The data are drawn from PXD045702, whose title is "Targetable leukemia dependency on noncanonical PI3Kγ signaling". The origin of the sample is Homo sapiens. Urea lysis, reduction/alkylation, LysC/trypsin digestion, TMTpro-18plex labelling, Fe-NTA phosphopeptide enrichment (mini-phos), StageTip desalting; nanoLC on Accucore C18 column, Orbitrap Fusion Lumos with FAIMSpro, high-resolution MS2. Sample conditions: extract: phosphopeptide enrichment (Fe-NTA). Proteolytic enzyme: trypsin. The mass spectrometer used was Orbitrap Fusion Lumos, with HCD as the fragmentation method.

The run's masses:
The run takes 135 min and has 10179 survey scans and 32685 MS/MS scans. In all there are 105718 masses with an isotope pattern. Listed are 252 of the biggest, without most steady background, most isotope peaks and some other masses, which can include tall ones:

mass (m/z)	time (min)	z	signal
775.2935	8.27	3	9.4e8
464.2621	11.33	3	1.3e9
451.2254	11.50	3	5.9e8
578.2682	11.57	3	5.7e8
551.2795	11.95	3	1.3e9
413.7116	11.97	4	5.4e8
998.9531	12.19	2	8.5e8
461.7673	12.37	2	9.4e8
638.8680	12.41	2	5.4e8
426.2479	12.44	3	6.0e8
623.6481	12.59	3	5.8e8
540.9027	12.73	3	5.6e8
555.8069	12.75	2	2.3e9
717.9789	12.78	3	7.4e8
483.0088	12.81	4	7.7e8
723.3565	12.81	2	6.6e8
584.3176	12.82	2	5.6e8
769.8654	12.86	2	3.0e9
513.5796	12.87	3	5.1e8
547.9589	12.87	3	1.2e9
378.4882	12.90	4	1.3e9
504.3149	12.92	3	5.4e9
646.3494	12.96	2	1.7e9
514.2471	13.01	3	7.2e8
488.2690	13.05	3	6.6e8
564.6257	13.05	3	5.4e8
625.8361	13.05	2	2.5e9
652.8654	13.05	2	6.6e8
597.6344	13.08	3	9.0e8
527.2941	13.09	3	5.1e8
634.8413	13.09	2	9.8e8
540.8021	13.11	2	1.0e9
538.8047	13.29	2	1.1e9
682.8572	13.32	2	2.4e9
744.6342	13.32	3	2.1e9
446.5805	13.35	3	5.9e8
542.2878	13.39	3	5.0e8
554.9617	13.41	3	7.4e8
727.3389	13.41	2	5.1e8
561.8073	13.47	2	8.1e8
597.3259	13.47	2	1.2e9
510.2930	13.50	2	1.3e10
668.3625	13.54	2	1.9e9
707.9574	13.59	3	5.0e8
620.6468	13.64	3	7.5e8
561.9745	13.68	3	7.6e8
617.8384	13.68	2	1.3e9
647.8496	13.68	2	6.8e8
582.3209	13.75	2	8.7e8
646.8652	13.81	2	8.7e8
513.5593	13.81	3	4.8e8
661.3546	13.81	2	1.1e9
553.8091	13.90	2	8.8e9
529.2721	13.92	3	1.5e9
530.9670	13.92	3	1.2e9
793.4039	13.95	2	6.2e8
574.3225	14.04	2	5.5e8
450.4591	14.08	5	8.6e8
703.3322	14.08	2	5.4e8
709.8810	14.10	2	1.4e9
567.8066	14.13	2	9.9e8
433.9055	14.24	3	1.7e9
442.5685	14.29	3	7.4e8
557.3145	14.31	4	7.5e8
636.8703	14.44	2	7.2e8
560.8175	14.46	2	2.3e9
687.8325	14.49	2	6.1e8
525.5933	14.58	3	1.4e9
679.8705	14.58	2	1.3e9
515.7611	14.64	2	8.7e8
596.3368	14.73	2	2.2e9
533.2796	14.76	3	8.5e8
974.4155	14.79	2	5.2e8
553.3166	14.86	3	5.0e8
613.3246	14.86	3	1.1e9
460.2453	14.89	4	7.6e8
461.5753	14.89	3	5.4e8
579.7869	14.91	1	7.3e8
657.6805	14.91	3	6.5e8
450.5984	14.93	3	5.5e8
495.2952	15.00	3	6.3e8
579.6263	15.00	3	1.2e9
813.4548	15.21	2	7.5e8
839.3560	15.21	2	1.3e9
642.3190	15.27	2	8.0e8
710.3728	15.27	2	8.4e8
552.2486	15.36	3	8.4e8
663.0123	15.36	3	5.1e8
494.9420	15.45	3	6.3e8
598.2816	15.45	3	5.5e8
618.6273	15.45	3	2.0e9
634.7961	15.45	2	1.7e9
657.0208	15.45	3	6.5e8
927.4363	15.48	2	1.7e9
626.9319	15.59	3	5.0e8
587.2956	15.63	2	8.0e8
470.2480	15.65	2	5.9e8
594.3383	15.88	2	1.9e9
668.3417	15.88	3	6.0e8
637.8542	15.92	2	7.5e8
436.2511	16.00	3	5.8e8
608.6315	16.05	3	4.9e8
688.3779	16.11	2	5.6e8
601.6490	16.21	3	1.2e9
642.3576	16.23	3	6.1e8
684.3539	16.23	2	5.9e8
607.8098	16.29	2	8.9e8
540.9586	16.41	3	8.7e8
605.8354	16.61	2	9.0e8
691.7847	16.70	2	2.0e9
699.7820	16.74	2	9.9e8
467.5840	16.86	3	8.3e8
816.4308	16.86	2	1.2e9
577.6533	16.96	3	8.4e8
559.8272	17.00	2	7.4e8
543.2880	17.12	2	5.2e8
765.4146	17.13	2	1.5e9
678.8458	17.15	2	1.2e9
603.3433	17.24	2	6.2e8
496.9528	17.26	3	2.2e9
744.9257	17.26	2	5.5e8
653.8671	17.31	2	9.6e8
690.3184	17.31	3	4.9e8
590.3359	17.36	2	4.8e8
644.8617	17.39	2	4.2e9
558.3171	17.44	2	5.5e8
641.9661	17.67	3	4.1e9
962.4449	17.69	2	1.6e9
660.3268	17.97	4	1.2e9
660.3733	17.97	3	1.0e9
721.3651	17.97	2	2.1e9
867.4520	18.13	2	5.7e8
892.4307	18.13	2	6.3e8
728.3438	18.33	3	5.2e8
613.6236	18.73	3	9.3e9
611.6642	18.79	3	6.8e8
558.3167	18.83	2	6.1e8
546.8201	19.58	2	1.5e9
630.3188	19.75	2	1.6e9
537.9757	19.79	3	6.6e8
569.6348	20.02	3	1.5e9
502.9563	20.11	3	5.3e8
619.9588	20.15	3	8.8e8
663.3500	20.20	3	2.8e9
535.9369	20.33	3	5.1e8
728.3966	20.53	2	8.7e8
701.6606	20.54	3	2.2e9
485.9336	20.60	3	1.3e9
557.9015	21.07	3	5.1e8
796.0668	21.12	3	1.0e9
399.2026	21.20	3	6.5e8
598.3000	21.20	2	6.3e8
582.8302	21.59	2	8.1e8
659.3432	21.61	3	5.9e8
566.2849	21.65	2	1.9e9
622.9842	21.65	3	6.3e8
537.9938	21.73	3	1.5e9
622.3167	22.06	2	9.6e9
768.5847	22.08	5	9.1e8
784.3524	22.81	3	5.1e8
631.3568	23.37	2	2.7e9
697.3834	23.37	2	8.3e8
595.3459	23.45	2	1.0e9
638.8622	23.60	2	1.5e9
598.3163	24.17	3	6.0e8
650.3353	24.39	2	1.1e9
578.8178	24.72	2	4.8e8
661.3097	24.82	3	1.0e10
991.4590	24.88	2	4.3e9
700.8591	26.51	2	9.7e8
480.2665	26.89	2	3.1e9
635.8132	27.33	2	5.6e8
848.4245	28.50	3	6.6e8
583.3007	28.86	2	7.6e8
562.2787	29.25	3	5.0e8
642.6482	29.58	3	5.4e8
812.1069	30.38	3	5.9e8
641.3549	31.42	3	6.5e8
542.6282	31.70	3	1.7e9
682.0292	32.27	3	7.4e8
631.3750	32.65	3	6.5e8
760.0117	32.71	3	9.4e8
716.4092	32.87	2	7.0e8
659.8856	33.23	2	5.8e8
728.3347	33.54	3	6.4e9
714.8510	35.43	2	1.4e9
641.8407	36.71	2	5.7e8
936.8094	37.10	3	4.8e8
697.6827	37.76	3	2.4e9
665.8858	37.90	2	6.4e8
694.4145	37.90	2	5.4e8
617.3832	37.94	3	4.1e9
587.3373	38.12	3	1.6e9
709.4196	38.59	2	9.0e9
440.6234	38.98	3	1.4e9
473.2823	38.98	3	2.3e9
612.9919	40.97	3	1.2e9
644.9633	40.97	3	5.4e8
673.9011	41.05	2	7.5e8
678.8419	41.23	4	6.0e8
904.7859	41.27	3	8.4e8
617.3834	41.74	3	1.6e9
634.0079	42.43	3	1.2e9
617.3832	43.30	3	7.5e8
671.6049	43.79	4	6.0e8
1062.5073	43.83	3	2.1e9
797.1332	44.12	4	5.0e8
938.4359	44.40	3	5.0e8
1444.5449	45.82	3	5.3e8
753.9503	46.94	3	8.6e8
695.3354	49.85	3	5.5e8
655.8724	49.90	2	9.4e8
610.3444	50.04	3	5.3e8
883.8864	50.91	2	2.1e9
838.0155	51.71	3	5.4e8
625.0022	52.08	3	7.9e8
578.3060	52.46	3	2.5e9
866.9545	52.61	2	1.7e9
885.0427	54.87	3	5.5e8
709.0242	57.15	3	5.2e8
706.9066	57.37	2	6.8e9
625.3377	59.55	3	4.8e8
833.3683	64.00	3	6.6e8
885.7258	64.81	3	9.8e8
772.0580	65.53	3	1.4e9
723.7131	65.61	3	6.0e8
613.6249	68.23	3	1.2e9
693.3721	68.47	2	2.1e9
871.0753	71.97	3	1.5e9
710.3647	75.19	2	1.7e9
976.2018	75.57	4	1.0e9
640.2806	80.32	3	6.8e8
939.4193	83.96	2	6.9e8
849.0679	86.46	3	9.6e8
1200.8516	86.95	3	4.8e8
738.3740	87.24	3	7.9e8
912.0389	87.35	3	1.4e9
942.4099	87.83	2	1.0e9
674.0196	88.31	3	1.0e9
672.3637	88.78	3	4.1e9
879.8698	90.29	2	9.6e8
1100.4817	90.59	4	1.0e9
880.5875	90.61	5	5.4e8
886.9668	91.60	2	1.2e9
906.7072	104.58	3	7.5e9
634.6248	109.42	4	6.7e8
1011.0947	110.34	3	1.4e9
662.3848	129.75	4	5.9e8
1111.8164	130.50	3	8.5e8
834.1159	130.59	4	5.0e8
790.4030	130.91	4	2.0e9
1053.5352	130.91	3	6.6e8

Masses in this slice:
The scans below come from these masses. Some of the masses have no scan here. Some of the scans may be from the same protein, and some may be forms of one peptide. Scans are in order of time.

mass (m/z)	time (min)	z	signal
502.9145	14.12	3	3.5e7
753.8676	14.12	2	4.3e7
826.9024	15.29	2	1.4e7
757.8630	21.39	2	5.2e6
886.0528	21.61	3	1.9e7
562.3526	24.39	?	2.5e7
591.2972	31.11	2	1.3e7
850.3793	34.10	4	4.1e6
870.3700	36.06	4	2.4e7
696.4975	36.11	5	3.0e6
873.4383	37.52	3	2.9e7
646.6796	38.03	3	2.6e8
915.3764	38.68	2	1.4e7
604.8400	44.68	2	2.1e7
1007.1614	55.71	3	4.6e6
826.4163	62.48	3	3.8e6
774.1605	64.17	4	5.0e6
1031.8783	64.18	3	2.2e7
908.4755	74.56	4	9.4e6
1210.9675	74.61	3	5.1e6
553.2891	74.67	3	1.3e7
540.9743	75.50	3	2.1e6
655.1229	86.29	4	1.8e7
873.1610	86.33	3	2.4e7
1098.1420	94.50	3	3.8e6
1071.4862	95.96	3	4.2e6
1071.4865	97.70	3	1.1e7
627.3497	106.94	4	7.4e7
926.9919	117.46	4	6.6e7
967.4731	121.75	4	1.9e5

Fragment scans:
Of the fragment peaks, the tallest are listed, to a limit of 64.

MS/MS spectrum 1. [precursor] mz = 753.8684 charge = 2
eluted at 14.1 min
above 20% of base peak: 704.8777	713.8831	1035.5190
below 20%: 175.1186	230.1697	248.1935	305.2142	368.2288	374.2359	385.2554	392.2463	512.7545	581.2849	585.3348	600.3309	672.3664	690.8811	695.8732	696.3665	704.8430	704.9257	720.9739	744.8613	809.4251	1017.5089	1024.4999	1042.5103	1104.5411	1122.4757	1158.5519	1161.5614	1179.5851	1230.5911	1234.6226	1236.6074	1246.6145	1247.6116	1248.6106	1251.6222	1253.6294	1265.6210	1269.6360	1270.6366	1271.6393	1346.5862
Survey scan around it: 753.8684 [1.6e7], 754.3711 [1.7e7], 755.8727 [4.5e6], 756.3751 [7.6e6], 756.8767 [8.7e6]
What each peak is:
ion	m/z
y1 +R	175.1186
y3 +PI	385.2554
y5 +AE	585.3348
y6 +S	672.3664
y7 +H	809.4251
y9 +PE	1035.5190
b7	1122.4757
y3-NH3	368.2288
y9-H2O	1017.5089
b3-H3PO4	600.3309
b7-H3PO4	1024.4999
b7-H3PO4^2	512.7545
parent-H3PO4^2	704.8777
parent-H2O^2	744.8613
tag ion	305.2142
Sequence: (+304.21)-S(+79.97)PEHSAEPIR - confident, 99%
From: Kinase D-interacting substrate of 220 kDa (KIDINS220, Q9ULH0)

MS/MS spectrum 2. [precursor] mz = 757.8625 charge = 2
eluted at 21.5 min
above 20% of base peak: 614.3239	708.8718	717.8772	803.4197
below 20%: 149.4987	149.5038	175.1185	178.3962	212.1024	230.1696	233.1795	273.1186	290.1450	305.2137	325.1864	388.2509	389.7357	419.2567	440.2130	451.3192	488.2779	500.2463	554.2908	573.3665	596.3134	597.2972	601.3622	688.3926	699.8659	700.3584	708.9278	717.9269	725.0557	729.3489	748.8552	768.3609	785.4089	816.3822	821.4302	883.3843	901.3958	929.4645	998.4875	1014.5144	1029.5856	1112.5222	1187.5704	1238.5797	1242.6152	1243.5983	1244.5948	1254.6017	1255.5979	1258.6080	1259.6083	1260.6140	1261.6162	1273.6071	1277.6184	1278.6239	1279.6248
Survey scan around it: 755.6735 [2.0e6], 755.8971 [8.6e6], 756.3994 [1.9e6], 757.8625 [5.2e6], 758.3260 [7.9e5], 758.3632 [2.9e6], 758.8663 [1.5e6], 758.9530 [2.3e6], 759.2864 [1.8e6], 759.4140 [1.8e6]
What each peak is:
ion	m/z
y1 +R	175.1185
y2 +D	290.1450
y5 +PNI	614.3239
y6 +D	729.3489
y7 +S	816.3822
y8 +L	929.4645
b1 +(+304.21)-N	419.2567
b5	901.3958
y2-NH3	273.1186
y4-NH3	500.2463
y5-H2O	596.3134
y5-NH3	597.2972
y9-H3PO4	998.4875
b2-H3PO4	488.2779
b3-H3PO4	601.3622
b4-H3PO4	688.3926
b4-H2O	768.3609
b5-H3PO4	803.4197
b5-H2O	883.3843
b7-H3PO4	1014.5144
b9-H3PO4	1242.6152
parent-H3PO4^2	708.8718
parent-H2O^2	748.8552
PN internal	212.1024
PNI internal	325.1864
DPNI internal	440.2130
tag ion	305.2137
Sequence: (+304.21)-NS(+79.97)LSDPNIDR - confident, 99%
From: Rho GTPase-activating protein 35 (ARHGAP35, Q9NRY4)

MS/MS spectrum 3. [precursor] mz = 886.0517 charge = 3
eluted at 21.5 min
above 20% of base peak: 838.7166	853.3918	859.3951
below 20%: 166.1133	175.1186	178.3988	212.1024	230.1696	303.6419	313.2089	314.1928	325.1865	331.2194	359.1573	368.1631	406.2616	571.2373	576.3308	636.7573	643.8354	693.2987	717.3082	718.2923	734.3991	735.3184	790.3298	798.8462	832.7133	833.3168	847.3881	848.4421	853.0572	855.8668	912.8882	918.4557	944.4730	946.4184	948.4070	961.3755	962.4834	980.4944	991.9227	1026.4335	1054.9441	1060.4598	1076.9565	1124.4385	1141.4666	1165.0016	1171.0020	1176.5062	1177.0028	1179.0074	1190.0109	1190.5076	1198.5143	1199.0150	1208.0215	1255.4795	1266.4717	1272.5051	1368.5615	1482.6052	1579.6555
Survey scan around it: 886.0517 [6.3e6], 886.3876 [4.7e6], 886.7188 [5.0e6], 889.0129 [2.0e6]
What each peak is:
ion	m/z
y1 +R	175.1186
y2 +R	331.2194
y2^2	166.1133
y4^2 +C(+57.02)D	303.6419
y5 +E	735.3184
y5^2	368.1631
y8 +YQD	1141.4666
y8^2	571.2373
y9 +M	1272.5051
y9^2	636.7573
y10^2 +L	693.2987
y12^2 +PN	798.8462
y13^2 +N	855.8668
y14^2 +N	912.8882
y15^2 +A	948.4070
y16^2 +S	991.9227
b1 +(+304.21)-T	406.2616
b6	946.4184
b7 +N	1060.4598
y2-H2O	313.2089
y2-NH3	314.1928
y5-H2O	717.3082
y5-NH3	718.2923
y5-H2O^2	359.1573
y6-NH3	833.3168
y7-NH3	961.3755
y8-NH3	1124.4385
y9-NH3	1255.4795
y10-NH3	1368.5615
y11-NH3	1482.6052
y12-NH3	1579.6555
y12-NH3^2	790.3298
y17-H3PO4^2	1026.4335
y18-H3PO4^2	1076.9565
b3-H3PO4	576.3308
b5-H3PO4	734.3991
b6-H3PO4	848.4421
b7-H3PO4	962.4834
parent-H3PO4^3	853.3918
NP internal	212.1024
PNL internal	325.1865
Sequence: (+304.21)-TTS(+79.97)SANNPNLMYQDEC(+57.02)DRR - probable, 85%; (+304.21)-TT(+79.97)SSANNPNLMYQDEC(+57.02)DRR - unlikely, 5%; (+304.21)-TTSS(+79.97)ANNPNLMYQDEC(+57.02)DRR - unlikely, 5%
From: Probable ATP-dependent RNA helicase DDX17 (DDX17, Q92841)

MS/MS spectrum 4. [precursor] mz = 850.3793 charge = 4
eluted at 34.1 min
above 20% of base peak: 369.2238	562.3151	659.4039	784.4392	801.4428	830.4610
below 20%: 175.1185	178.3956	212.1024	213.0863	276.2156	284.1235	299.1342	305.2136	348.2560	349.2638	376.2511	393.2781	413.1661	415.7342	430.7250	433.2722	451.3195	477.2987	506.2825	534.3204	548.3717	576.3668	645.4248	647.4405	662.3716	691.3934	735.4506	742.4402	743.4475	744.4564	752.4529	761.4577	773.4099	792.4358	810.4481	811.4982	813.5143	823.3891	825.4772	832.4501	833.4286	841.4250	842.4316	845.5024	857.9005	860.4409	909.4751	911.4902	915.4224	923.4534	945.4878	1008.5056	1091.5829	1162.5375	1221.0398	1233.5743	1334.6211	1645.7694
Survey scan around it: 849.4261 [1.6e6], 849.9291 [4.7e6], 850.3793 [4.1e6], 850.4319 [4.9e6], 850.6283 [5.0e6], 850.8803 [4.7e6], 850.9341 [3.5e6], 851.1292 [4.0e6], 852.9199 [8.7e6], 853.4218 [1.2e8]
What each peak is:
ion	m/z
y1 +R	175.1185
y3 +PP	369.2238
y4 +H	506.2825
y6 +GV	662.3716
y8 +PA	830.4610
y8^2	415.7342
y9 +D	945.4878
y11 +GC(+57.02)	1162.5375
y12 +A	1233.5743
y13 +T	1334.6211
y16 +PDV	1645.7694
y16^2	823.3891
b1 +(+304.21)-A	376.2511
b2 +G	433.2722
b3 +E	562.3151
b5 +PN	773.4099
b6 +S	860.4409
y17-H3PO4^2	857.9005
y24-H3PO4^2	1221.0398
b6-H2O	842.4316
a1	348.2560
a3	534.3204
a6	832.4501
GEP internal	284.1235
PNS internal	299.1342
PDAE internal	413.1661
tag ion	305.2136
Sequence: (+304.21)-AGEPNSPDAEEANS(+79.97)PDVTAGC(+57.02)DPAGVHPPR - confident, 99%
From: RNA cytosine C(5)-methyltransferase NSUN2 (NSUN2, Q08J23)

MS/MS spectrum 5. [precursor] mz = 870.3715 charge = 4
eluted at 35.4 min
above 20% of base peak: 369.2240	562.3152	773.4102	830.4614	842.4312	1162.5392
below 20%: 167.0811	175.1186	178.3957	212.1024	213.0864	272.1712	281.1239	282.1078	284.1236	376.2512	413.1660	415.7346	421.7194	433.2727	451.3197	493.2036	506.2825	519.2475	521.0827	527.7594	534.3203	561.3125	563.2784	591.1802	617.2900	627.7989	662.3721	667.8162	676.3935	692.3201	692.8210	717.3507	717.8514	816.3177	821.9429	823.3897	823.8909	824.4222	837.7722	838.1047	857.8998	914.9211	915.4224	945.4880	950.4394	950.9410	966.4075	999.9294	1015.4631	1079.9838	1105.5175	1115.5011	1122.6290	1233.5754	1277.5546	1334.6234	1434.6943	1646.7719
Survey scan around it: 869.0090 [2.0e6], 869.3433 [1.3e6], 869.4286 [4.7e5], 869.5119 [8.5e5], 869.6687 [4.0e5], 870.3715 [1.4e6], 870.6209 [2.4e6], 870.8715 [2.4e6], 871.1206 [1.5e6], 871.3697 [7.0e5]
Relative to scan 4, this peptide measures about 79.97 Da heavier. Recurring here: scan 4's y6, y8, y8^2, y9, y11, y12, y13 and y16^2.
What each peak is:
ion	m/z
y1 +R	175.1186
y2 +P	272.1712
y3 +P	369.2240
y4 +H	506.2825
y6 +GV	662.3721
y8 +PA	830.4614
y8^2	415.7346
y9 +D	945.4880
y10 +C(+57.02)	1105.5175
y11 +G	1162.5392
y12 +A	1233.5754
y12^2	617.2900
y13 +T	1334.6234
y13^2	667.8162
y14^2 +V	717.3507
y16^2 +PD	823.3897
b1 +(+304.21)-A	376.2512
b2 +G	433.2727
b3 +E	562.3152
b5 +PN	773.4102
y17-H3PO4^2	857.8998
y18-H3PO4^2	914.9211
y19-H3PO4^2	950.4394
b6-H3PO4	842.4312
a3	534.3203
PN internal	212.1024
PD internal	213.0864
GEP internal	284.1236
PDAE internal	413.1660
PNS(+79.97)PD internal	591.1802
y14^2 13C	717.8514
y16^2 13C	823.8909
y18-H3PO4^2 13C	915.4224
y19-H3PO4^2 13C	950.9410
Sequence: (+304.21)-AGEPNS(+79.97)PDAEEANS(+79.97)PDVTAGC(+57.02)DPAGVHPPR - confident, 99%
From: RNA cytosine C(5)-methyltransferase NSUN2 (NSUN2, Q08J23)

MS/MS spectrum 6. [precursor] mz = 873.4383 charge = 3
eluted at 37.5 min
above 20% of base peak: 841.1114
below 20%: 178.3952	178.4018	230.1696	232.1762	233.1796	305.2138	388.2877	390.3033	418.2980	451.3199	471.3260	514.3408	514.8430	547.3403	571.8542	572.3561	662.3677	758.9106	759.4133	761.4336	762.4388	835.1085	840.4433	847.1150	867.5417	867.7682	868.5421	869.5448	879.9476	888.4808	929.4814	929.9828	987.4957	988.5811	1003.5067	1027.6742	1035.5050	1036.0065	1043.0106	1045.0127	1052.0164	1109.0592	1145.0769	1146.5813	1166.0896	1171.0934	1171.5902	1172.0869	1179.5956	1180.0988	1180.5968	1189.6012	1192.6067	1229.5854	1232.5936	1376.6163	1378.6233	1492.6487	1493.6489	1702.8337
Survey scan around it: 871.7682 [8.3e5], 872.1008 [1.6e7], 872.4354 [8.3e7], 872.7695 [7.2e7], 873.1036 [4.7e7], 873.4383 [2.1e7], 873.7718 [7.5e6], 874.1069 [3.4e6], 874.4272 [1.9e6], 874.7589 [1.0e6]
What each peak is: no assignments
Sequence: unassigned

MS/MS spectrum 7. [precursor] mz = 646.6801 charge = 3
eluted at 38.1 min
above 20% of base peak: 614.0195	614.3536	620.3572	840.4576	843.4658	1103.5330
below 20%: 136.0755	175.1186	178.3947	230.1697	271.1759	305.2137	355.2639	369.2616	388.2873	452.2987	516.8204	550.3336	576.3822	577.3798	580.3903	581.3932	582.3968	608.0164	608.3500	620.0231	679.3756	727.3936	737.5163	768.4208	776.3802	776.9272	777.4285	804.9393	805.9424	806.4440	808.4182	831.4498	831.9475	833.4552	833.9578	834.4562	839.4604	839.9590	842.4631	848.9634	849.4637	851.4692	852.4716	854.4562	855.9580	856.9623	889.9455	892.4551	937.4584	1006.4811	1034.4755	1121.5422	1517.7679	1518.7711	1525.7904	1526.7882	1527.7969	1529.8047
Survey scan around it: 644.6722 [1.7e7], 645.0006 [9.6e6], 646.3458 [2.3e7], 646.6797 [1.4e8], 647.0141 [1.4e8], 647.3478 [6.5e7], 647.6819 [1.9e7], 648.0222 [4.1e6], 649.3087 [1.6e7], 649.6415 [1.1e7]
What each peak is:
ion	m/z
y1 +R	175.1186
y4 +YVI	550.3336
y5 +E	679.3756
y6 +E	808.4182
y7 +E	937.4584
b1 +(+304.21)-K(+304.21)	737.5163
b1^2	369.2616
b7^2	776.3802
y2-NH3	271.1759
y8-H3PO4	1006.4811
y9-H3PO4	1103.5330
b3-H3PO4^2	452.2987
b4-H3PO4^2	516.8204
b7-H3PO4^2	727.3936
b8-H3PO4^2	776.9272
parent-H3PO4^3	614.0195
imm Y	136.0755
tag ion	305.2137
parent-H3PO4^3 13C	614.3536
b8-H3PO4^2 13C	777.4285
Sequence: (+304.21)-K(+304.21)PS(+79.97)EEEYVIR - confident, 99%
From: Rho guanine nucleotide exchange factor 6 (ARHGEF6, Q15052)

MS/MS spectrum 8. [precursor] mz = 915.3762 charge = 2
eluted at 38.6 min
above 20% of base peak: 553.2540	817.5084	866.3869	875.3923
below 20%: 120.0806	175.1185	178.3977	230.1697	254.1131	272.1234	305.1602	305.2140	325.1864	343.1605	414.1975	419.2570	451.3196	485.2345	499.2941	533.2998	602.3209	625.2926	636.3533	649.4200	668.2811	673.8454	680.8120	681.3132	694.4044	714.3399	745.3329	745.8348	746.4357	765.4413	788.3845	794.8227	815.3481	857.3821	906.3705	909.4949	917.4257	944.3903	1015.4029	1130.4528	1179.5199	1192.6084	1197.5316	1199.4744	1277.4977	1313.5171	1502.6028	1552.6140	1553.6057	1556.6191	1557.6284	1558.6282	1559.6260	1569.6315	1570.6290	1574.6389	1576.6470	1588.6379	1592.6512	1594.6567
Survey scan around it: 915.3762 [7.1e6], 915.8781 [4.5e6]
What each peak is:
ion	m/z
y1 +R	175.1185
y4 +C(+57.02)AF	553.2540
y5 +D	668.2811
y6 +F	815.3481
y7 +E	944.3903
y9 +GE	1130.4528
b1 +(+304.21)-N	419.2570
b2 +N	533.2998
b6	1015.4029
b8 +FD	1277.4977
y2-NH3	305.1602
y10-H3PO4	1199.4744
y11-H3PO4	1313.5171
b3-H3PO4	602.3209
b5-H3PO4	788.3845
b6-H3PO4	917.4257
b8-H3PO4	1179.5199
parent-H3PO4^2	866.3869
parent-H2O^2	906.3705
imm F	120.0806
tag ion	305.2140
Sequence: (+304.21)-NNS(+79.97)GEEFDC(+57.02)AFR - confident, 99%
From: RNA cytosine C(5)-methyltransferase NSUN2 (NSUN2, Q08J23)

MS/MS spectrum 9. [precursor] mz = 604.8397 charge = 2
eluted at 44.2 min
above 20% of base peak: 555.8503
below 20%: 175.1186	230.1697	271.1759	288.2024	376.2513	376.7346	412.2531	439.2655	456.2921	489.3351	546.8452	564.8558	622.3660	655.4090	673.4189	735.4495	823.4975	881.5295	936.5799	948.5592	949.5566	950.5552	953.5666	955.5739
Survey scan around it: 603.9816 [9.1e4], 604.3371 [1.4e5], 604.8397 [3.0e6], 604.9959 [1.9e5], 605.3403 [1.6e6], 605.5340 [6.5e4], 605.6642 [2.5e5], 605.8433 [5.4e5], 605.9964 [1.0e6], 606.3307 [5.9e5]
What each peak is:
ion	m/z
y1 +R	175.1186
y2 +I	288.2024
y4 +PA	456.2921
b1 +(+304.21)-A	376.2513
b2 +L	489.3351
y2-NH3	271.1759
y4-NH3	439.2655
y6-H3PO4	622.3660
y7-H3PO4	735.4495
b4-H3PO4	655.4090
b6-H3PO4	823.4975
b7-H3PO4	936.5799
parent-H3PO4^2	555.8503
Sequence: (+304.21)-ALPS(+79.97)PAIR - confident, 99%
From: Probable ATP-dependent RNA helicase DDX17 (DDX17, Q92841)

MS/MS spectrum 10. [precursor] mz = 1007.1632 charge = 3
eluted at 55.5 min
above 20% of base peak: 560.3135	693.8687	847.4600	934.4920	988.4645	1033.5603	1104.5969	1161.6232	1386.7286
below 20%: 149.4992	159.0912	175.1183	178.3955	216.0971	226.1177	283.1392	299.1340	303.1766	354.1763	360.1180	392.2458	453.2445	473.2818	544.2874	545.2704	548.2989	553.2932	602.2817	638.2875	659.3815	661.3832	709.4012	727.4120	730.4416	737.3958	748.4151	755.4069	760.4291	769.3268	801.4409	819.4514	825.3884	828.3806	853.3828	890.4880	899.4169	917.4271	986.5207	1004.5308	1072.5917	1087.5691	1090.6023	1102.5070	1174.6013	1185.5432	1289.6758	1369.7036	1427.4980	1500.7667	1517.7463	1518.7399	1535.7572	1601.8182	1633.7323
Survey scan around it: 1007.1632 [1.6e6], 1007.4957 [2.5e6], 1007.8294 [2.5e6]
What each peak is:
ion	m/z
y1 +R	175.1183
y2 +Q	303.1766
y4 +GL	473.2818
y5 +S	560.3135
y6 +V	659.3815
y7 +T	760.4291
y8 +S	847.4600
y9 +S	934.4920
y10 +V	1033.5603
y11 +A	1104.5969
y12 +G	1161.6232
y13 +Q	1289.6758
y14 +P	1386.7286
y14^2	693.8687
y15 +N	1500.7667
y16 +T	1601.8182
b1 +(+304.21)-S	392.2458
b6	917.4271
b7 +A	988.4645
b8 +N	1102.5070
b13	1633.7323
y11-NH3	1087.5691
y11-NH3^2	544.2874
y14-NH3	1369.7036
b3-H3PO4	548.2989
b4-H3PO4	661.3832
b5-H3PO4	748.4151
b5-H2O	828.3806
b6-H3PO4	819.4514
b6-H2O	899.4169
b7-H3PO4	890.4880
b8-H3PO4	1004.5308
b9-H2O	1185.5432
b13-H3PO4	1535.7572
NT internal	216.0971
PQ internal	226.1177
PQG internal	283.1392
PQGA internal	354.1763
PQGAV internal	453.2445
Sequence: (+304.21)-SSS(+79.97)LSAANTSQTNPQGAVSSTVSGLQR - possible, 60%; (+304.21)-SS(+79.97)SLSAANTSQTNPQGAVSSTVSGLQR - unlikely, 35%
From: Rho guanine nucleotide exchange factor 6 (ARHGEF6, Q15052)

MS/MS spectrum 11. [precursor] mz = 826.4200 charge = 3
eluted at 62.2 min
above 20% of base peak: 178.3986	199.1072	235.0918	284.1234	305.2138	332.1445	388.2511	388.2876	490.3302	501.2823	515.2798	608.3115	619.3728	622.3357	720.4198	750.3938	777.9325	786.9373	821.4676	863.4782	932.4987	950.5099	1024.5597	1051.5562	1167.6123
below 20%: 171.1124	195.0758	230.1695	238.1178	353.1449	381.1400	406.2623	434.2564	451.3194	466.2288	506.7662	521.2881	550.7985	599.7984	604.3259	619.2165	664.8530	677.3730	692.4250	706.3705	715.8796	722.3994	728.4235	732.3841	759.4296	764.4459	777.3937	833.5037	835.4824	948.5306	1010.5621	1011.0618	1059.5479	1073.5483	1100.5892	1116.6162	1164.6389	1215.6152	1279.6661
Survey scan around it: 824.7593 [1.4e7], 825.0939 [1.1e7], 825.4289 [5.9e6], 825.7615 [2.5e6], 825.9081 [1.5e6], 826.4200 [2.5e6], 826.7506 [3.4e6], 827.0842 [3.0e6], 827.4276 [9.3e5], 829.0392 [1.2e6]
What each peak is:
ion	m/z
y2 +TD	235.0918
y3 +P	332.1445
y4 +K(+304.21)	764.4459
y5 +G	821.4676
y6 +E	950.5099
y7 +T	1051.5562
y8 +L	1164.6389
y9 +D	1279.6661
b1 +(+304.21)-E	434.2564
b2 +S	521.2881
b3 +T	622.3357
b4 +Q	750.3938
b5 +L	863.4782
b14^2	1073.5483
b3-H2O	604.3259
b4-H2O	732.3841
b6-H3PO4	932.4987
b8-H3PO4	1100.5892
b9-H3PO4	1215.6152
b14-H3PO4^2	1024.5597
a1	406.2623
a4	722.3994
a5	835.4824
PT-CO internal	171.1124
PT internal	199.1072
PAD internal	284.1234
GK(+304.21) internal	490.3302
EGK(+304.21) internal	619.3728
TEGK(+304.21) internal	720.4198
tag ion	305.2138
Sequence: (+304.21)-ESTQLS(+79.97)PADLTEGK(+304.21)PTD - probable, 90%
From: RNA cytosine C(5)-methyltransferase NSUN2 (NSUN2, Q08J23)

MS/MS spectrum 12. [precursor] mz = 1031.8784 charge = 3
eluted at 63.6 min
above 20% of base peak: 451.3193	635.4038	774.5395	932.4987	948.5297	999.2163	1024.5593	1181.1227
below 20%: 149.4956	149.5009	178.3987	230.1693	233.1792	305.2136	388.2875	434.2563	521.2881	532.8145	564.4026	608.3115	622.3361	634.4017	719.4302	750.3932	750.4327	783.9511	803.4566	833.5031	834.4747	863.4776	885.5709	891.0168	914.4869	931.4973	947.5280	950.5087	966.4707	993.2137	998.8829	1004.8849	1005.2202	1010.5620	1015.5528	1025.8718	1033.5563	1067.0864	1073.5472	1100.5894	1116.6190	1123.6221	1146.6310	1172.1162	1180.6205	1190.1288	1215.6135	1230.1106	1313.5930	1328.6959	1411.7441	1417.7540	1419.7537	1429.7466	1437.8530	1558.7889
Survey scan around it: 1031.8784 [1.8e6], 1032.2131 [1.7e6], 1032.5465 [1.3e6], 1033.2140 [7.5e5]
Relative to scan 11, the neutral mass is about 616.38 Da heavier. Recurring here: that scan's b1, b2, b3, b4, b5 and b14^2. Shifted by that mass: that scan's y3 to 948.5297 (y6 here), y5 to 1437.8530 (y8 here).
What each peak is:
ion	m/z
y1 +K(+304.21)	451.3193
y3 +PS	635.4038
y4 +D	750.4327
y6 +PT	948.5297
y8 +GK(+304.21)	1437.8530
y8^2	719.4302
y9^2 +E	783.9511
y10^2 +T	834.4747
y11^2 +L	891.0168
b1 +(+304.21)-E	434.2563
b2 +S	521.2881
b3 +T	622.3361
b4 +Q	750.3932
b5 +L	863.4776
b9	1313.5930
b14^2	1073.5472
b17^2 +PTD	1230.1106
y6-NH3	931.4973
y15-H3PO4^2	1067.0864
b6-H3PO4	932.4987
b8-H3PO4	1100.5894
b9-H3PO4	1215.6135
b10-H3PO4	1328.6959
b11-H3PO4	1429.7466
b12-H3PO4	1558.7889
b14-H3PO4^2	1024.5593
b17-H3PO4^2	1181.1227
parent-H3PO4^3	999.2163
parent-H2O^3	1025.8718
tag ion	305.2136
Sequence: (+304.21)-ESTQLS(+79.97)PADLTEGK(+304.21)PTDPSK(+304.21) - confident, 99%
From: RNA cytosine C(5)-methyltransferase NSUN2 (NSUN2, Q08J23)

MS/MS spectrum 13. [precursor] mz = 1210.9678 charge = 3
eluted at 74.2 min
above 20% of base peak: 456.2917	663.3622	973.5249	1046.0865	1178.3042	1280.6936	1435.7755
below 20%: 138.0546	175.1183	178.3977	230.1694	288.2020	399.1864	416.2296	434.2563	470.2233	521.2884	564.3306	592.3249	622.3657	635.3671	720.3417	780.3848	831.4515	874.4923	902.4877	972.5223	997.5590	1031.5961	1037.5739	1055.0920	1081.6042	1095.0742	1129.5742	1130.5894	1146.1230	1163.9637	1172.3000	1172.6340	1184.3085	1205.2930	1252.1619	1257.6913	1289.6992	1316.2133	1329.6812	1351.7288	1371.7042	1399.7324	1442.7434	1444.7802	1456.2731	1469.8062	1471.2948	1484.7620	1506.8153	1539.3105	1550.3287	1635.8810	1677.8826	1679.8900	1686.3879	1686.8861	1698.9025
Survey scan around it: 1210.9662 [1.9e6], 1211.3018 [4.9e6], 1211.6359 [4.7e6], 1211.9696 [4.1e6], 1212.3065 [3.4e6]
Against scan 9, the neutral mass is about 2422.22 Da heavier. The peaks in common include that scan's y1, y2 and y4.
What each peak is:
ion	m/z
y1 +R	175.1183
y2 +I	288.2020
y4 +PA	456.2917
y6 +PS(+79.97)	720.3417
y10	1129.5742
y20^2	1095.0742
y21^2 +A	1130.5894
y25^2	1329.6812
y29^2	1484.7620
b1 +(+304.21)-E	434.2563
b2 +S	521.2884
b3 +A	592.3249
b4 +A	663.3622
b6 +PA	831.4515
b7 +A	902.4877
b8 +A	973.5249
b12	1371.7042
b13 +A	1442.7434
b26^2	1399.7324
b27^2 +L	1456.2731
y6-H3PO4	622.3657
y10-H3PO4	1031.5961
y12-H3PO4	1257.6913
y19-H3PO4^2	997.5590
y20-H3PO4^2	1046.0865
y21-H3PO4^2	1081.6042
y22-H3PO4^2	1146.1230
y25-H3PO4^2	1280.6936
y26-H3PO4^2	1316.2133
y27-H3PO4^2	1351.7288
y29-H3PO4^2	1435.7755
y30-H3PO4^2	1471.2948
y31-H3PO4^2	1506.8153
y32-H3PO4^2	1550.3287
b29-H3PO4^2	1539.3105
b32-H3PO4^2	1679.8900
a3	564.3306
a4	635.3671
a7	874.4923
parent-H3PO4^3	1178.3042
parent-NH3^3	1205.2930
PTAE internal	399.1864
PTAEA internal	470.2233
Sequence: (+304.21)-ESAAPAAAPTAEAPPPSVVTRPEPQALPS(+79.97)PAIR - confident, 99%
From: Probable ATP-dependent RNA helicase DDX17 (DDX17, Q92841)

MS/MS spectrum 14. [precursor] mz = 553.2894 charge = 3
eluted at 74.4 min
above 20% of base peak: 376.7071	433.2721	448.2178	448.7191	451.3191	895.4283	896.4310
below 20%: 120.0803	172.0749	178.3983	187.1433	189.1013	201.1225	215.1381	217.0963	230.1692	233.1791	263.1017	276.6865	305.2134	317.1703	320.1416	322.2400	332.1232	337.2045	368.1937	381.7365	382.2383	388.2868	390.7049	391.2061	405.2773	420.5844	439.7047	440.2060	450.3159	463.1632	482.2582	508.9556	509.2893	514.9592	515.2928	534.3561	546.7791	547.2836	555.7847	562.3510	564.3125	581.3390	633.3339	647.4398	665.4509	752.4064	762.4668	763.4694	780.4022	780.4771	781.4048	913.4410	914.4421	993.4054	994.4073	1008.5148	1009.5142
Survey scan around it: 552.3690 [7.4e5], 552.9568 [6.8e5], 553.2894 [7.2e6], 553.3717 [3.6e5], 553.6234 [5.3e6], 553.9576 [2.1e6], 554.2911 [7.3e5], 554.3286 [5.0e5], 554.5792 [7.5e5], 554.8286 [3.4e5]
What each peak is:
ion	m/z
y1 +K(+304.21)	451.3191
y2^2 +T	276.6865
y3 +L	665.4509
y4 +D	780.4771
b1 +(+304.21)-Q	433.2721
b2 +M	564.3125
b5 +S(+79.97)FD	993.4054
y2-H2O	534.3561
y3-H2O	647.4398
y4-H2O	762.4668
y4-H2O^2	381.7365
b3-H3PO4	633.3339
b4-H3PO4	780.4022
b5-H3PO4	895.4283
b6-H3PO4	1008.5148
a1	405.2773
parent-H2O^3	547.2836
LT-CO internal	187.1433
LT internal	215.1381
FD internal	263.1017
imm F	120.0803
tag ion	305.2134
b5-H3PO4 13C	896.4310
b5 13C	994.4073
Sequence: (+304.21)-QMS(+79.97)FDLTK(+304.21) - confident, 99%
From: Kinase D-interacting substrate of 220 kDa (KIDINS220, Q9ULH0)

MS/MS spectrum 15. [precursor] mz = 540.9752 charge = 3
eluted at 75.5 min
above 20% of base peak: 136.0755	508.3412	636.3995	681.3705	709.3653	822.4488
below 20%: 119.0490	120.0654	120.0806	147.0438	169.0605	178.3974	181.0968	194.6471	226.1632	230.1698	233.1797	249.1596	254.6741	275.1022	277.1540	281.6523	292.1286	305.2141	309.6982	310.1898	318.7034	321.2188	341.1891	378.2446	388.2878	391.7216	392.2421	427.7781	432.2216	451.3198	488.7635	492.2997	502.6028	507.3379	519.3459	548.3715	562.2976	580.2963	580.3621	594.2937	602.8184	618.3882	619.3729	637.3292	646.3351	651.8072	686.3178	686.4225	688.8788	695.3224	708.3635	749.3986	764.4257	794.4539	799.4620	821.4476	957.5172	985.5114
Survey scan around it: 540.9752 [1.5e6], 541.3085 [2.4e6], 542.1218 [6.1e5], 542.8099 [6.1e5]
What each peak is:
ion	m/z
y1 +K(+304.21)	451.3198
y1^2	226.1632
y2 +G	508.3412
y2^2	254.6741
y3 +Q	636.3995
y3^2	318.7034
y4 +Y	799.4620
b3 +(+304.21)-MS(-18.01)G	562.2976
b4 +F	709.3653
b5 +I	822.4488
b6 +Y	985.5114
y3-H2O	618.3882
y3-NH3	619.3729
y3-NH3^2	310.1898
y4-NH3^2	391.7216
a4	681.3705
a5	794.4539
a6	957.5172
IY-CO internal	249.1596
IY internal	277.1540
YQ internal	292.1286
imm F	120.0806
imm Y	136.0755
tag ion	305.2141
Sequence: (+304.21)-MS(-18.01)GFIYQGK(+304.21) - likely, 80%
From: Rho guanine nucleotide exchange factor 6 (ARHGEF6, Q15052) (or a close relative), if the peptide is right

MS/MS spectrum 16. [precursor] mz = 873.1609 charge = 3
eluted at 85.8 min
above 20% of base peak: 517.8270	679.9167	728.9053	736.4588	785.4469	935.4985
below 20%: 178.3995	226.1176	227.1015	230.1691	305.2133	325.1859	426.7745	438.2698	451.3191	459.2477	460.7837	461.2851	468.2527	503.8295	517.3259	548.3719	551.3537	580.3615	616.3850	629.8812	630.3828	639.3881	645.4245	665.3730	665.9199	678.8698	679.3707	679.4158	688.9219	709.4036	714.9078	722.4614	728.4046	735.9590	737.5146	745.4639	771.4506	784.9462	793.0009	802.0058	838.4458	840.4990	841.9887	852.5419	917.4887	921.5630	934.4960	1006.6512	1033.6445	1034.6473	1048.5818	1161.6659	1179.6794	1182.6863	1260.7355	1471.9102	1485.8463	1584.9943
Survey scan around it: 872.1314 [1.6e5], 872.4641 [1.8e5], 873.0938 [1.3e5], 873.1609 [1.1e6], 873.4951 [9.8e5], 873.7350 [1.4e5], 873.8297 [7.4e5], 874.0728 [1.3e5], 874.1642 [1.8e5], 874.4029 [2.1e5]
What each peak is:
ion	m/z
y1 +K(+304.21)	451.3191
y2 +E	580.3615
y3 +E	709.4036
y4 +E	838.4458
y5 +P	935.4985
y5^2	468.2527
y6 +L	1048.5818
y7 +L	1161.6659
y8 +V	1260.7355
y10 +PQ	1485.8463
b1 +(+304.21)-K(+304.21)	737.5146
b2 +D	852.5419
b2^2	426.7745
b6^2	679.3707
b7^2 +V	728.9053
b8^2 +L	785.4469
b9^2 +L	841.9887
y5-H2O	917.4887
y5-H2O^2	459.2477
b3-H3PO4	921.5630
b3-H3PO4^2	461.2851
b4-H3PO4	1034.6473
b4-H3PO4^2	517.8270
b6-H3PO4^2	630.3828
b7-H3PO4^2	679.9167
b8-H3PO4	1471.9102
b8-H3PO4^2	736.4588
b9-H3PO4	1584.9943
b9-H3PO4^2	793.0009
parent-H3PO4^3	840.4990
PQ internal	226.1176
PE internal	227.1015
PQV internal	325.1859
IPQV internal	438.2698
PQVLL internal	551.3537
tag ion	305.2133
Sequence: (+304.21)-K(+304.21)DS(+79.97)IPQVLLPEEEK(+304.21) - confident, 99%
From: Rho guanine nucleotide exchange factor 6 (ARHGEF6, Q15052)

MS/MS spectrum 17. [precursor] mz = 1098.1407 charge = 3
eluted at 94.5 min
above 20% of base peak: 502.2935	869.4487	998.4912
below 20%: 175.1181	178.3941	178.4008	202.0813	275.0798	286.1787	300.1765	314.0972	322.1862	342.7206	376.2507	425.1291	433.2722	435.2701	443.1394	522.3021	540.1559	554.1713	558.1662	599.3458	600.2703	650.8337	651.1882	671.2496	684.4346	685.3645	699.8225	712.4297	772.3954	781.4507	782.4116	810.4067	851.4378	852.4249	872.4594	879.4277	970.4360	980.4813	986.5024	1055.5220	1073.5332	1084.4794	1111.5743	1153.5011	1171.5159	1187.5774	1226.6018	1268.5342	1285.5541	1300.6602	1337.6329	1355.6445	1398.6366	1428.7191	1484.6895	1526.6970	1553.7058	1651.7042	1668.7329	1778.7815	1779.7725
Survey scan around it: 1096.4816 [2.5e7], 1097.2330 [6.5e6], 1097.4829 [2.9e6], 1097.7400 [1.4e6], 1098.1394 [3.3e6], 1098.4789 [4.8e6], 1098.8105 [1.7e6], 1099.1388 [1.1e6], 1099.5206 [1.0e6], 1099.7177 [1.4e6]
What each peak is:
ion	m/z
y1 +R	175.1181
y2 +F	322.1862
y3 +L	435.2701
y4 +S	522.3021
y5 +Y	685.3645
y6 +S	772.3954
y7 +P	869.4487
y8 +E	998.4912
y9 +I	1111.5743
y10 +D	1226.6018
y11 +E	1355.6445
y12 +E	1484.6895
b1 +(+304.21)-A	376.2507
b2 +G	433.2722
b3 +S(+79.97)	600.2703
b5 +PL	810.4067
b6 +C(+57.02)	970.4360
b7 +N	1084.4794
b8 +S	1171.5159
b9 +N	1285.5541
b10 +L	1398.6366
b11 +Q	1526.6970
y7-H2O	851.4378
y7-NH3	852.4249
y8-H2O	980.4813
y11-H2O	1337.6329
y13-H3PO4	1553.7058
y14-H3PO4	1668.7329
b3-H3PO4	502.2935
b4-H3PO4	599.3458
b5-H3PO4	712.4297
b6-H3PO4	872.4594
b7-H3PO4	986.5024
b8-H3PO4	1073.5332
b8-H2O	1153.5011
b9-H3PO4	1187.5774
b9-NH3	1268.5342
b10-H3PO4	1300.6602
b11-H3PO4	1428.7191
a5	782.4116
NS internal	202.0813
C(+57.02)N internal	275.0798
Sequence: (+304.21)-AGS(+79.97)PLC(+57.02)NSNLQDS(+79.97)EEDIEPSYSLFR - confident, 99%
From: Rho GTPase-activating protein 35 (ARHGAP35, Q9NRY4)

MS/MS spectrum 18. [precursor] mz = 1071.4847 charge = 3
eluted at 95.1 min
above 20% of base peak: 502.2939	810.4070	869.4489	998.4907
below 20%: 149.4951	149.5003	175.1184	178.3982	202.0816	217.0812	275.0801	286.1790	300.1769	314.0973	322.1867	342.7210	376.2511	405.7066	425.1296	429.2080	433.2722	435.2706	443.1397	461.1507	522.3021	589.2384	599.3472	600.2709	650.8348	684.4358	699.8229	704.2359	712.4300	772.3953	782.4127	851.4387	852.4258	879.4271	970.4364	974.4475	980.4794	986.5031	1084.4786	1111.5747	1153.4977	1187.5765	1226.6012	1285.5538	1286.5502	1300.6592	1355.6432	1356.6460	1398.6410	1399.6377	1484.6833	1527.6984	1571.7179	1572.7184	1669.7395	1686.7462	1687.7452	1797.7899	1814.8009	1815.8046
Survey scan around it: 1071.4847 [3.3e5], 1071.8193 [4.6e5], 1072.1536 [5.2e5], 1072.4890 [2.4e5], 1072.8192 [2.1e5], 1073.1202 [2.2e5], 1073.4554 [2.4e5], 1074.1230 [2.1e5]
Against scan 17, the neutral mass is about 79.97 Da lighter. Recurring here: that scan's y4, y6, y7, y8, y9, y10, y11 and y12.
What each peak is:
ion	m/z
y1 +R	175.1184
y2 +F	322.1867
y3 +L	435.2706
y4 +S	522.3021
y6 +SY	772.3953
y7 +P	869.4489
y8 +E	998.4907
y9 +I	1111.5747
y10 +D	1226.6012
y11 +E	1355.6432
y12 +E	1484.6833
y13 +S	1571.7179
y14 +D	1686.7462
y15 +Q	1814.8009
b1 +(+304.21)-A	376.2511
b2 +G	433.2722
b3 +S(+79.97)	600.2709
b5 +PL	810.4070
b6 +C(+57.02)	970.4364
b7 +N	1084.4786
b9 +SN	1285.5538
b10 +L	1398.6410
y7-H2O	851.4387
y7-NH3	852.4258
y8-H2O	980.4794
y15-NH3	1797.7899
b3-H3PO4	502.2939
b4-H3PO4	599.3472
b5-H3PO4	712.4300
b7-H3PO4	986.5031
b8-H2O	1153.4977
b9-H3PO4	1187.5765
b10-H3PO4	1300.6592
a5	782.4127
NS internal	202.0816
SE internal	217.0812
C(+57.02)N internal	275.0801
NSNL internal	429.2080
DSEE internal	461.1507
b9 13C	1286.5502
y11 13C	1356.6460
b10 13C	1399.6377
y13 13C	1572.7184
y14 13C	1687.7452
y15 13C	1815.8046
Sequence: (+304.21)-AGS(+79.97)PLC(+57.02)NSNLQDSEEDIEPSYSLFR - confident, 99%
From: Rho GTPase-activating protein 35 (ARHGAP35, Q9NRY4)

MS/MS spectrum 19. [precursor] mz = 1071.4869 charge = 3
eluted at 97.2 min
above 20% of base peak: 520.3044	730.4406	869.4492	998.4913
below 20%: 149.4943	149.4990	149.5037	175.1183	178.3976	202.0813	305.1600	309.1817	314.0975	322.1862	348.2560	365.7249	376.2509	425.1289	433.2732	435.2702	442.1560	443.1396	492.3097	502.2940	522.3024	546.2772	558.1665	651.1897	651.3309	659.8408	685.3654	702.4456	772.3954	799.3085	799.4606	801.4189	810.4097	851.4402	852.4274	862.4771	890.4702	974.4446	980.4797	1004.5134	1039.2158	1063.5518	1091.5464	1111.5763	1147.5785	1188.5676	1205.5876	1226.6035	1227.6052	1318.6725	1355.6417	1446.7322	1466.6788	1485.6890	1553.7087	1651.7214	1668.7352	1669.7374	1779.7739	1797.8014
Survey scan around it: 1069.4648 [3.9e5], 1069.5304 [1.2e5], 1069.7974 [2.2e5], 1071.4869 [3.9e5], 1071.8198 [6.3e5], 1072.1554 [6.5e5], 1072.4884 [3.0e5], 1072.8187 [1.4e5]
Same precursor as scan 18, but 2 min later. A modification may sit on another residue here, which would move the fragments between the two sites. Recurring here: that scan's y3, y4, y6, y7, y8, y9, y10 and y11.
What each peak is:
ion	m/z
y1 +R	175.1183
y2 +F	322.1862
y3 +L	435.2702
y4 +S	522.3024
y5 +Y	685.3654
y6 +S	772.3954
y7 +P	869.4492
y8 +E	998.4913
y9 +I	1111.5763
y10 +D	1226.6035
y11 +E	1355.6417
b1 +(+304.21)-A	376.2509
b2 +G	433.2732
b3 +S	520.3044
b5 +PL	730.4406
b6 +C(+57.02)	890.4702
b7 +N	1004.5134
b8 +S	1091.5464
b9 +N	1205.5876
b10 +L	1318.6725
b11 +Q	1446.7322
y2-NH3	305.1600
y7-H2O	851.4402
y7-NH3	852.4274
y8-H2O	980.4797
y12-H2O	1466.6788
y13-H3PO4	1553.7087
y14-H3PO4	1668.7352
b3-H2O	502.2940
b9-NH3	1188.5676
a1	348.2560
a3	492.3097
a5	702.4456
a6	862.4771
a8	1063.5518
NS internal	202.0813
y10 13C	1227.6052
y14-H3PO4 13C	1669.7374
Sequence: (+304.21)-AGSPLC(+57.02)NSNLQDS(+79.97)EEDIEPSYSLFR - confident, 99%
From: Rho GTPase-activating protein 35 (ARHGAP35, Q9NRY4)

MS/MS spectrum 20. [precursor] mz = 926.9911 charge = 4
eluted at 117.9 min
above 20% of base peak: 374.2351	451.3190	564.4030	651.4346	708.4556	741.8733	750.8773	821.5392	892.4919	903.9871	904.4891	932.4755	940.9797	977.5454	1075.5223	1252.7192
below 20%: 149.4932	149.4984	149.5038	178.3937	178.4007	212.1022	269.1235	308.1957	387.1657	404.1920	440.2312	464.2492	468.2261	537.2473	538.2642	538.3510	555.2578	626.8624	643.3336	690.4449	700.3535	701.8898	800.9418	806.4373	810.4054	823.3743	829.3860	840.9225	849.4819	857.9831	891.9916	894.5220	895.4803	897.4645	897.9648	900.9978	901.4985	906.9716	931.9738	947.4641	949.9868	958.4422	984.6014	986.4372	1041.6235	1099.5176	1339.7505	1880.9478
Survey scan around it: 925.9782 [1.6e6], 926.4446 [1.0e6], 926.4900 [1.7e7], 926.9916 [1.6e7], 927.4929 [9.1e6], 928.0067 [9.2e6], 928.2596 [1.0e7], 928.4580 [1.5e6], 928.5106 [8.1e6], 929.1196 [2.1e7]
What each peak is:
ion	m/z
y1 +K(+304.21)	451.3190
y2 +L	564.4030
y3 +S	651.4346
y4 +G	708.4556
y5 +L	821.5392
y6 +Y	984.6014
y7 +G	1041.6235
y9 +PN	1252.7192
y9^2	626.8624
y10 +S	1339.7505
y14^2	903.9871
b4	810.4054
b5 +H	947.4641
b7 +GA	1075.5223
b7^2	538.2642
b9^2 +PL	643.3336
b11^2 +GG	700.3535
b12^2 +T	750.8773
b16^2	949.9868
y4-H2O	690.4449
y14-NH3^2	895.4803
b5-H3PO4	849.4819
b7-H3PO4	977.5454
b12-H3PO4^2	701.8898
b12-H2O^2	741.8733
b14-H3PO4^2	800.9418
b14-H2O^2	840.9225
b15-H2O^2	897.4645
b15-NH3^2	897.9648
b16-H2O	1880.9478
b16-H3PO4^2	900.9978
b16-H2O^2	940.9797
PN internal	212.1022
PNG internal	269.1235
PPL internal	308.1957
PPLC(+57.02) internal	468.2261
PPLC(+57.02)S internal	555.2578
b16-H3PO4^2 13C	901.4985
y14^2 13C	904.4891
Sequence: (+304.21)-S(+79.97)PQLHGAPLGGTPTLSPPLC(+57.02)SPNGYLGSLK(+304.21) - confident, 99%
From: Neurogenic locus notch homolog protein 1 (NOTCH1, P46531)

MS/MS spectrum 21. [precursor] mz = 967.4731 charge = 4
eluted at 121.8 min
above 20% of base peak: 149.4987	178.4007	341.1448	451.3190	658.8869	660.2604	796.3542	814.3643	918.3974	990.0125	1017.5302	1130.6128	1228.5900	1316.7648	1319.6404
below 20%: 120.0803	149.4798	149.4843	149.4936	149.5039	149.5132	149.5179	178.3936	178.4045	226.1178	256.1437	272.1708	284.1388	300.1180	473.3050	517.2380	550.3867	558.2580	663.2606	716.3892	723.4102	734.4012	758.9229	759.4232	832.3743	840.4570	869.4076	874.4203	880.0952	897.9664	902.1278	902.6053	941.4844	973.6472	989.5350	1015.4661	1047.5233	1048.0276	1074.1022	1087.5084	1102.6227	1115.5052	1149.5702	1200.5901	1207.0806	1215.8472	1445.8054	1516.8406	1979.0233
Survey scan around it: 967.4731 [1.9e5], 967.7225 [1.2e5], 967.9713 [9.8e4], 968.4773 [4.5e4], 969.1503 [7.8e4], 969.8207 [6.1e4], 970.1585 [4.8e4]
What each peak is:
ion	m/z
y2 +PR	272.1708
y5 +VVK(+304.21)	902.6053
y6 +A	973.6472
y9 +PMD	1316.7648
y9^2	658.8869
y10 +E	1445.8054
y10^2	723.4102
y11 +A	1516.8406
y11^2	758.9229
y12^2 +Y	840.4570
y13^2 +D	897.9664
y14^2 +S	941.4844
y15 +P	1979.0233
y15^2	990.0125
y16^2 +D	1047.5233
y18^2 +GF	1149.5702
y19^2 +D	1207.0806
y21^2 +PQ	1319.6404
y21^3	880.0952
b5	832.3743
b7 +PW	1115.5052
b8 +L	1228.5900
b2-H3PO4	473.3050
b5-H3PO4	734.4012
b5-H2O	814.3643
b7-H3PO4	1017.5302
b8-H3PO4	1130.6128
a7	1087.5084
a8	1200.5901
PQ internal	226.1178
PW-CO internal	256.1437
PW internal	284.1388
DPS internal	300.1180
PQD internal	341.1448
PQDGFD internal	660.2604
PSDYAE internal	663.2606
imm F	120.0803
y11^2 13C	759.4232
y16^2 13C	1048.0276
Sequence: (+304.21)-S(+79.97)VSSSPWLPQDGFDPSDYAEPMDAVVK(+304.21)PR selected as M+1 - likely, 70%; (+304.21)-SVS(+79.97)SSPWLPQDGFDPSDYAEPMDAVVK(+304.21)PR selected as M+1 - unlikely, 15%; (+304.21)-SVSS(+79.97)SPWLPQDGFDPSDYAEPMDAVVK(+304.21)PR selected as M+1 - unlikely, 5%
From: Rho GTPase-activating protein 35 (ARHGAP35, Q9NRY4)

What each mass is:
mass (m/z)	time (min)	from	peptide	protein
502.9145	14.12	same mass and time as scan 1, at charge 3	(+304.21)-S(+79.97)PEHSAEPIR	KIDINS220
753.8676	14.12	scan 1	(+304.21)-S(+79.97)PEHSAEPIR	KIDINS220
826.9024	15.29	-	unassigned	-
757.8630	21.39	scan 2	(+304.21)-NS(+79.97)LSDPNIDR	ARHGAP35
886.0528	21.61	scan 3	(+304.21)-TTS(+79.97)SANNPNLMYQDEC(+57.02)DRR (site uncertain)	DDX17
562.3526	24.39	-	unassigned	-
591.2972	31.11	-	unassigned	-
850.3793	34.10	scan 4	(+304.21)-AGEPNSPDAEEANS(+79.97)PDVTAGC(+57.02)DPAGVHPPR	NSUN2
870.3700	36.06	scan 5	(+304.21)-AGEPNS(+79.97)PDAEEANS(+79.97)PDVTAGC(+57.02)DPAGVHPPR	NSUN2
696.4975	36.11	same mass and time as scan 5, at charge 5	(+304.21)-AGEPNS(+79.97)PDAEEANS(+79.97)PDVTAGC(+57.02)DPAGVHPPR	NSUN2
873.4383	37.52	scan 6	unassigned	-
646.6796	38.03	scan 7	(+304.21)-K(+304.21)PS(+79.97)EEEYVIR	ARHGEF6
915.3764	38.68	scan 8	(+304.21)-NNS(+79.97)GEEFDC(+57.02)AFR	NSUN2
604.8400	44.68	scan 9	(+304.21)-ALPS(+79.97)PAIR	DDX17
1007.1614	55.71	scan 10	(+304.21)-SSS(+79.97)LSAANTSQTNPQGAVSSTVSGLQR (site uncertain)	ARHGEF6
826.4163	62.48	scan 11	(+304.21)-ESTQLS(+79.97)PADLTEGK(+304.21)PTD	NSUN2
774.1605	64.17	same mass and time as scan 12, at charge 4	(+304.21)-ESTQLS(+79.97)PADLTEGK(+304.21)PTDPSK(+304.21)	NSUN2
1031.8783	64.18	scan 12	(+304.21)-ESTQLS(+79.97)PADLTEGK(+304.21)PTDPSK(+304.21)	NSUN2
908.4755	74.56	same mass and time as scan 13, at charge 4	(+304.21)-ESAAPAAAPTAEAPPPSVVTRPEPQALPS(+79.97)PAIR	DDX17
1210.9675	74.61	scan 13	(+304.21)-ESAAPAAAPTAEAPPPSVVTRPEPQALPS(+79.97)PAIR	DDX17
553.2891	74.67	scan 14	(+304.21)-QMS(+79.97)FDLTK(+304.21)	KIDINS220
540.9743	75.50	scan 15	(+304.21)-MS(-18.01)GFIYQGK(+304.21) (uncertain)	ARHGEF6 (or a close relative), if the peptide is right
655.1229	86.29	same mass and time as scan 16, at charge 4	(+304.21)-K(+304.21)DS(+79.97)IPQVLLPEEEK(+304.21)	ARHGEF6
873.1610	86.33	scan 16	(+304.21)-K(+304.21)DS(+79.97)IPQVLLPEEEK(+304.21)	ARHGEF6
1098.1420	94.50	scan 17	(+304.21)-AGS(+79.97)PLC(+57.02)NSNLQDS(+79.97)EEDIEPSYSLFR	ARHGAP35
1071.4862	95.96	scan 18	(+304.21)-AGS(+79.97)PLC(+57.02)NSNLQDSEEDIEPSYSLFR	ARHGAP35
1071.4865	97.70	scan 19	(+304.21)-AGSPLC(+57.02)NSNLQDS(+79.97)EEDIEPSYSLFR	ARHGAP35
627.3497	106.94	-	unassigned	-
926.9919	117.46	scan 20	(+304.21)-S(+79.97)PQLHGAPLGGTPTLSPPLC(+57.02)SPNGYLGSLK(+304.21)	NOTCH1
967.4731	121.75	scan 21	(+304.21)-S(+79.97)VSSSPWLPQDGFDPSDYAEPMDAVVK(+304.21)PR selected as M+1 (site uncertain)	ARHGAP35

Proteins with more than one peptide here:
- Scans 1 and 14: 2 peptides of Kinase D-interacting substrate of 220 kDa (KIDINS220, Q9ULH0). These scans cover residues 916-923 and 1555-1564 of its 1771 residues.
- Scans 2, 17, 18, 19 and 21: 3 peptides of Rho GTPase-activating protein 35 (ARHGAP35, Q9NRY4). These scans cover residues 588-597, 973-997 and 1070-1098 of its 1499 residues.
- Scans 3, 9 and 13: 3 peptides of Probable ATP-dependent RNA helicase DDX17 (DDX17, Q92841). These scans cover residues 36-68 and 569-587 of its 729 residues.
- Scans 4, 5, 8, 11 and 12: 4 peptides of RNA cytosine C(5)-methyltransferase NSUN2 (NSUN2, Q08J23). These scans cover residues 451-470, 591-602 and 738-767 of its 767 residues.
- Scans 7, 10 and 16: 3 peptides of Rho guanine nucleotide exchange factor 6 (ARHGEF6, Q15052). These scans cover residues 122-148, 638-647 and 682-695 of its 776 residues. Scan 15 may belong here too.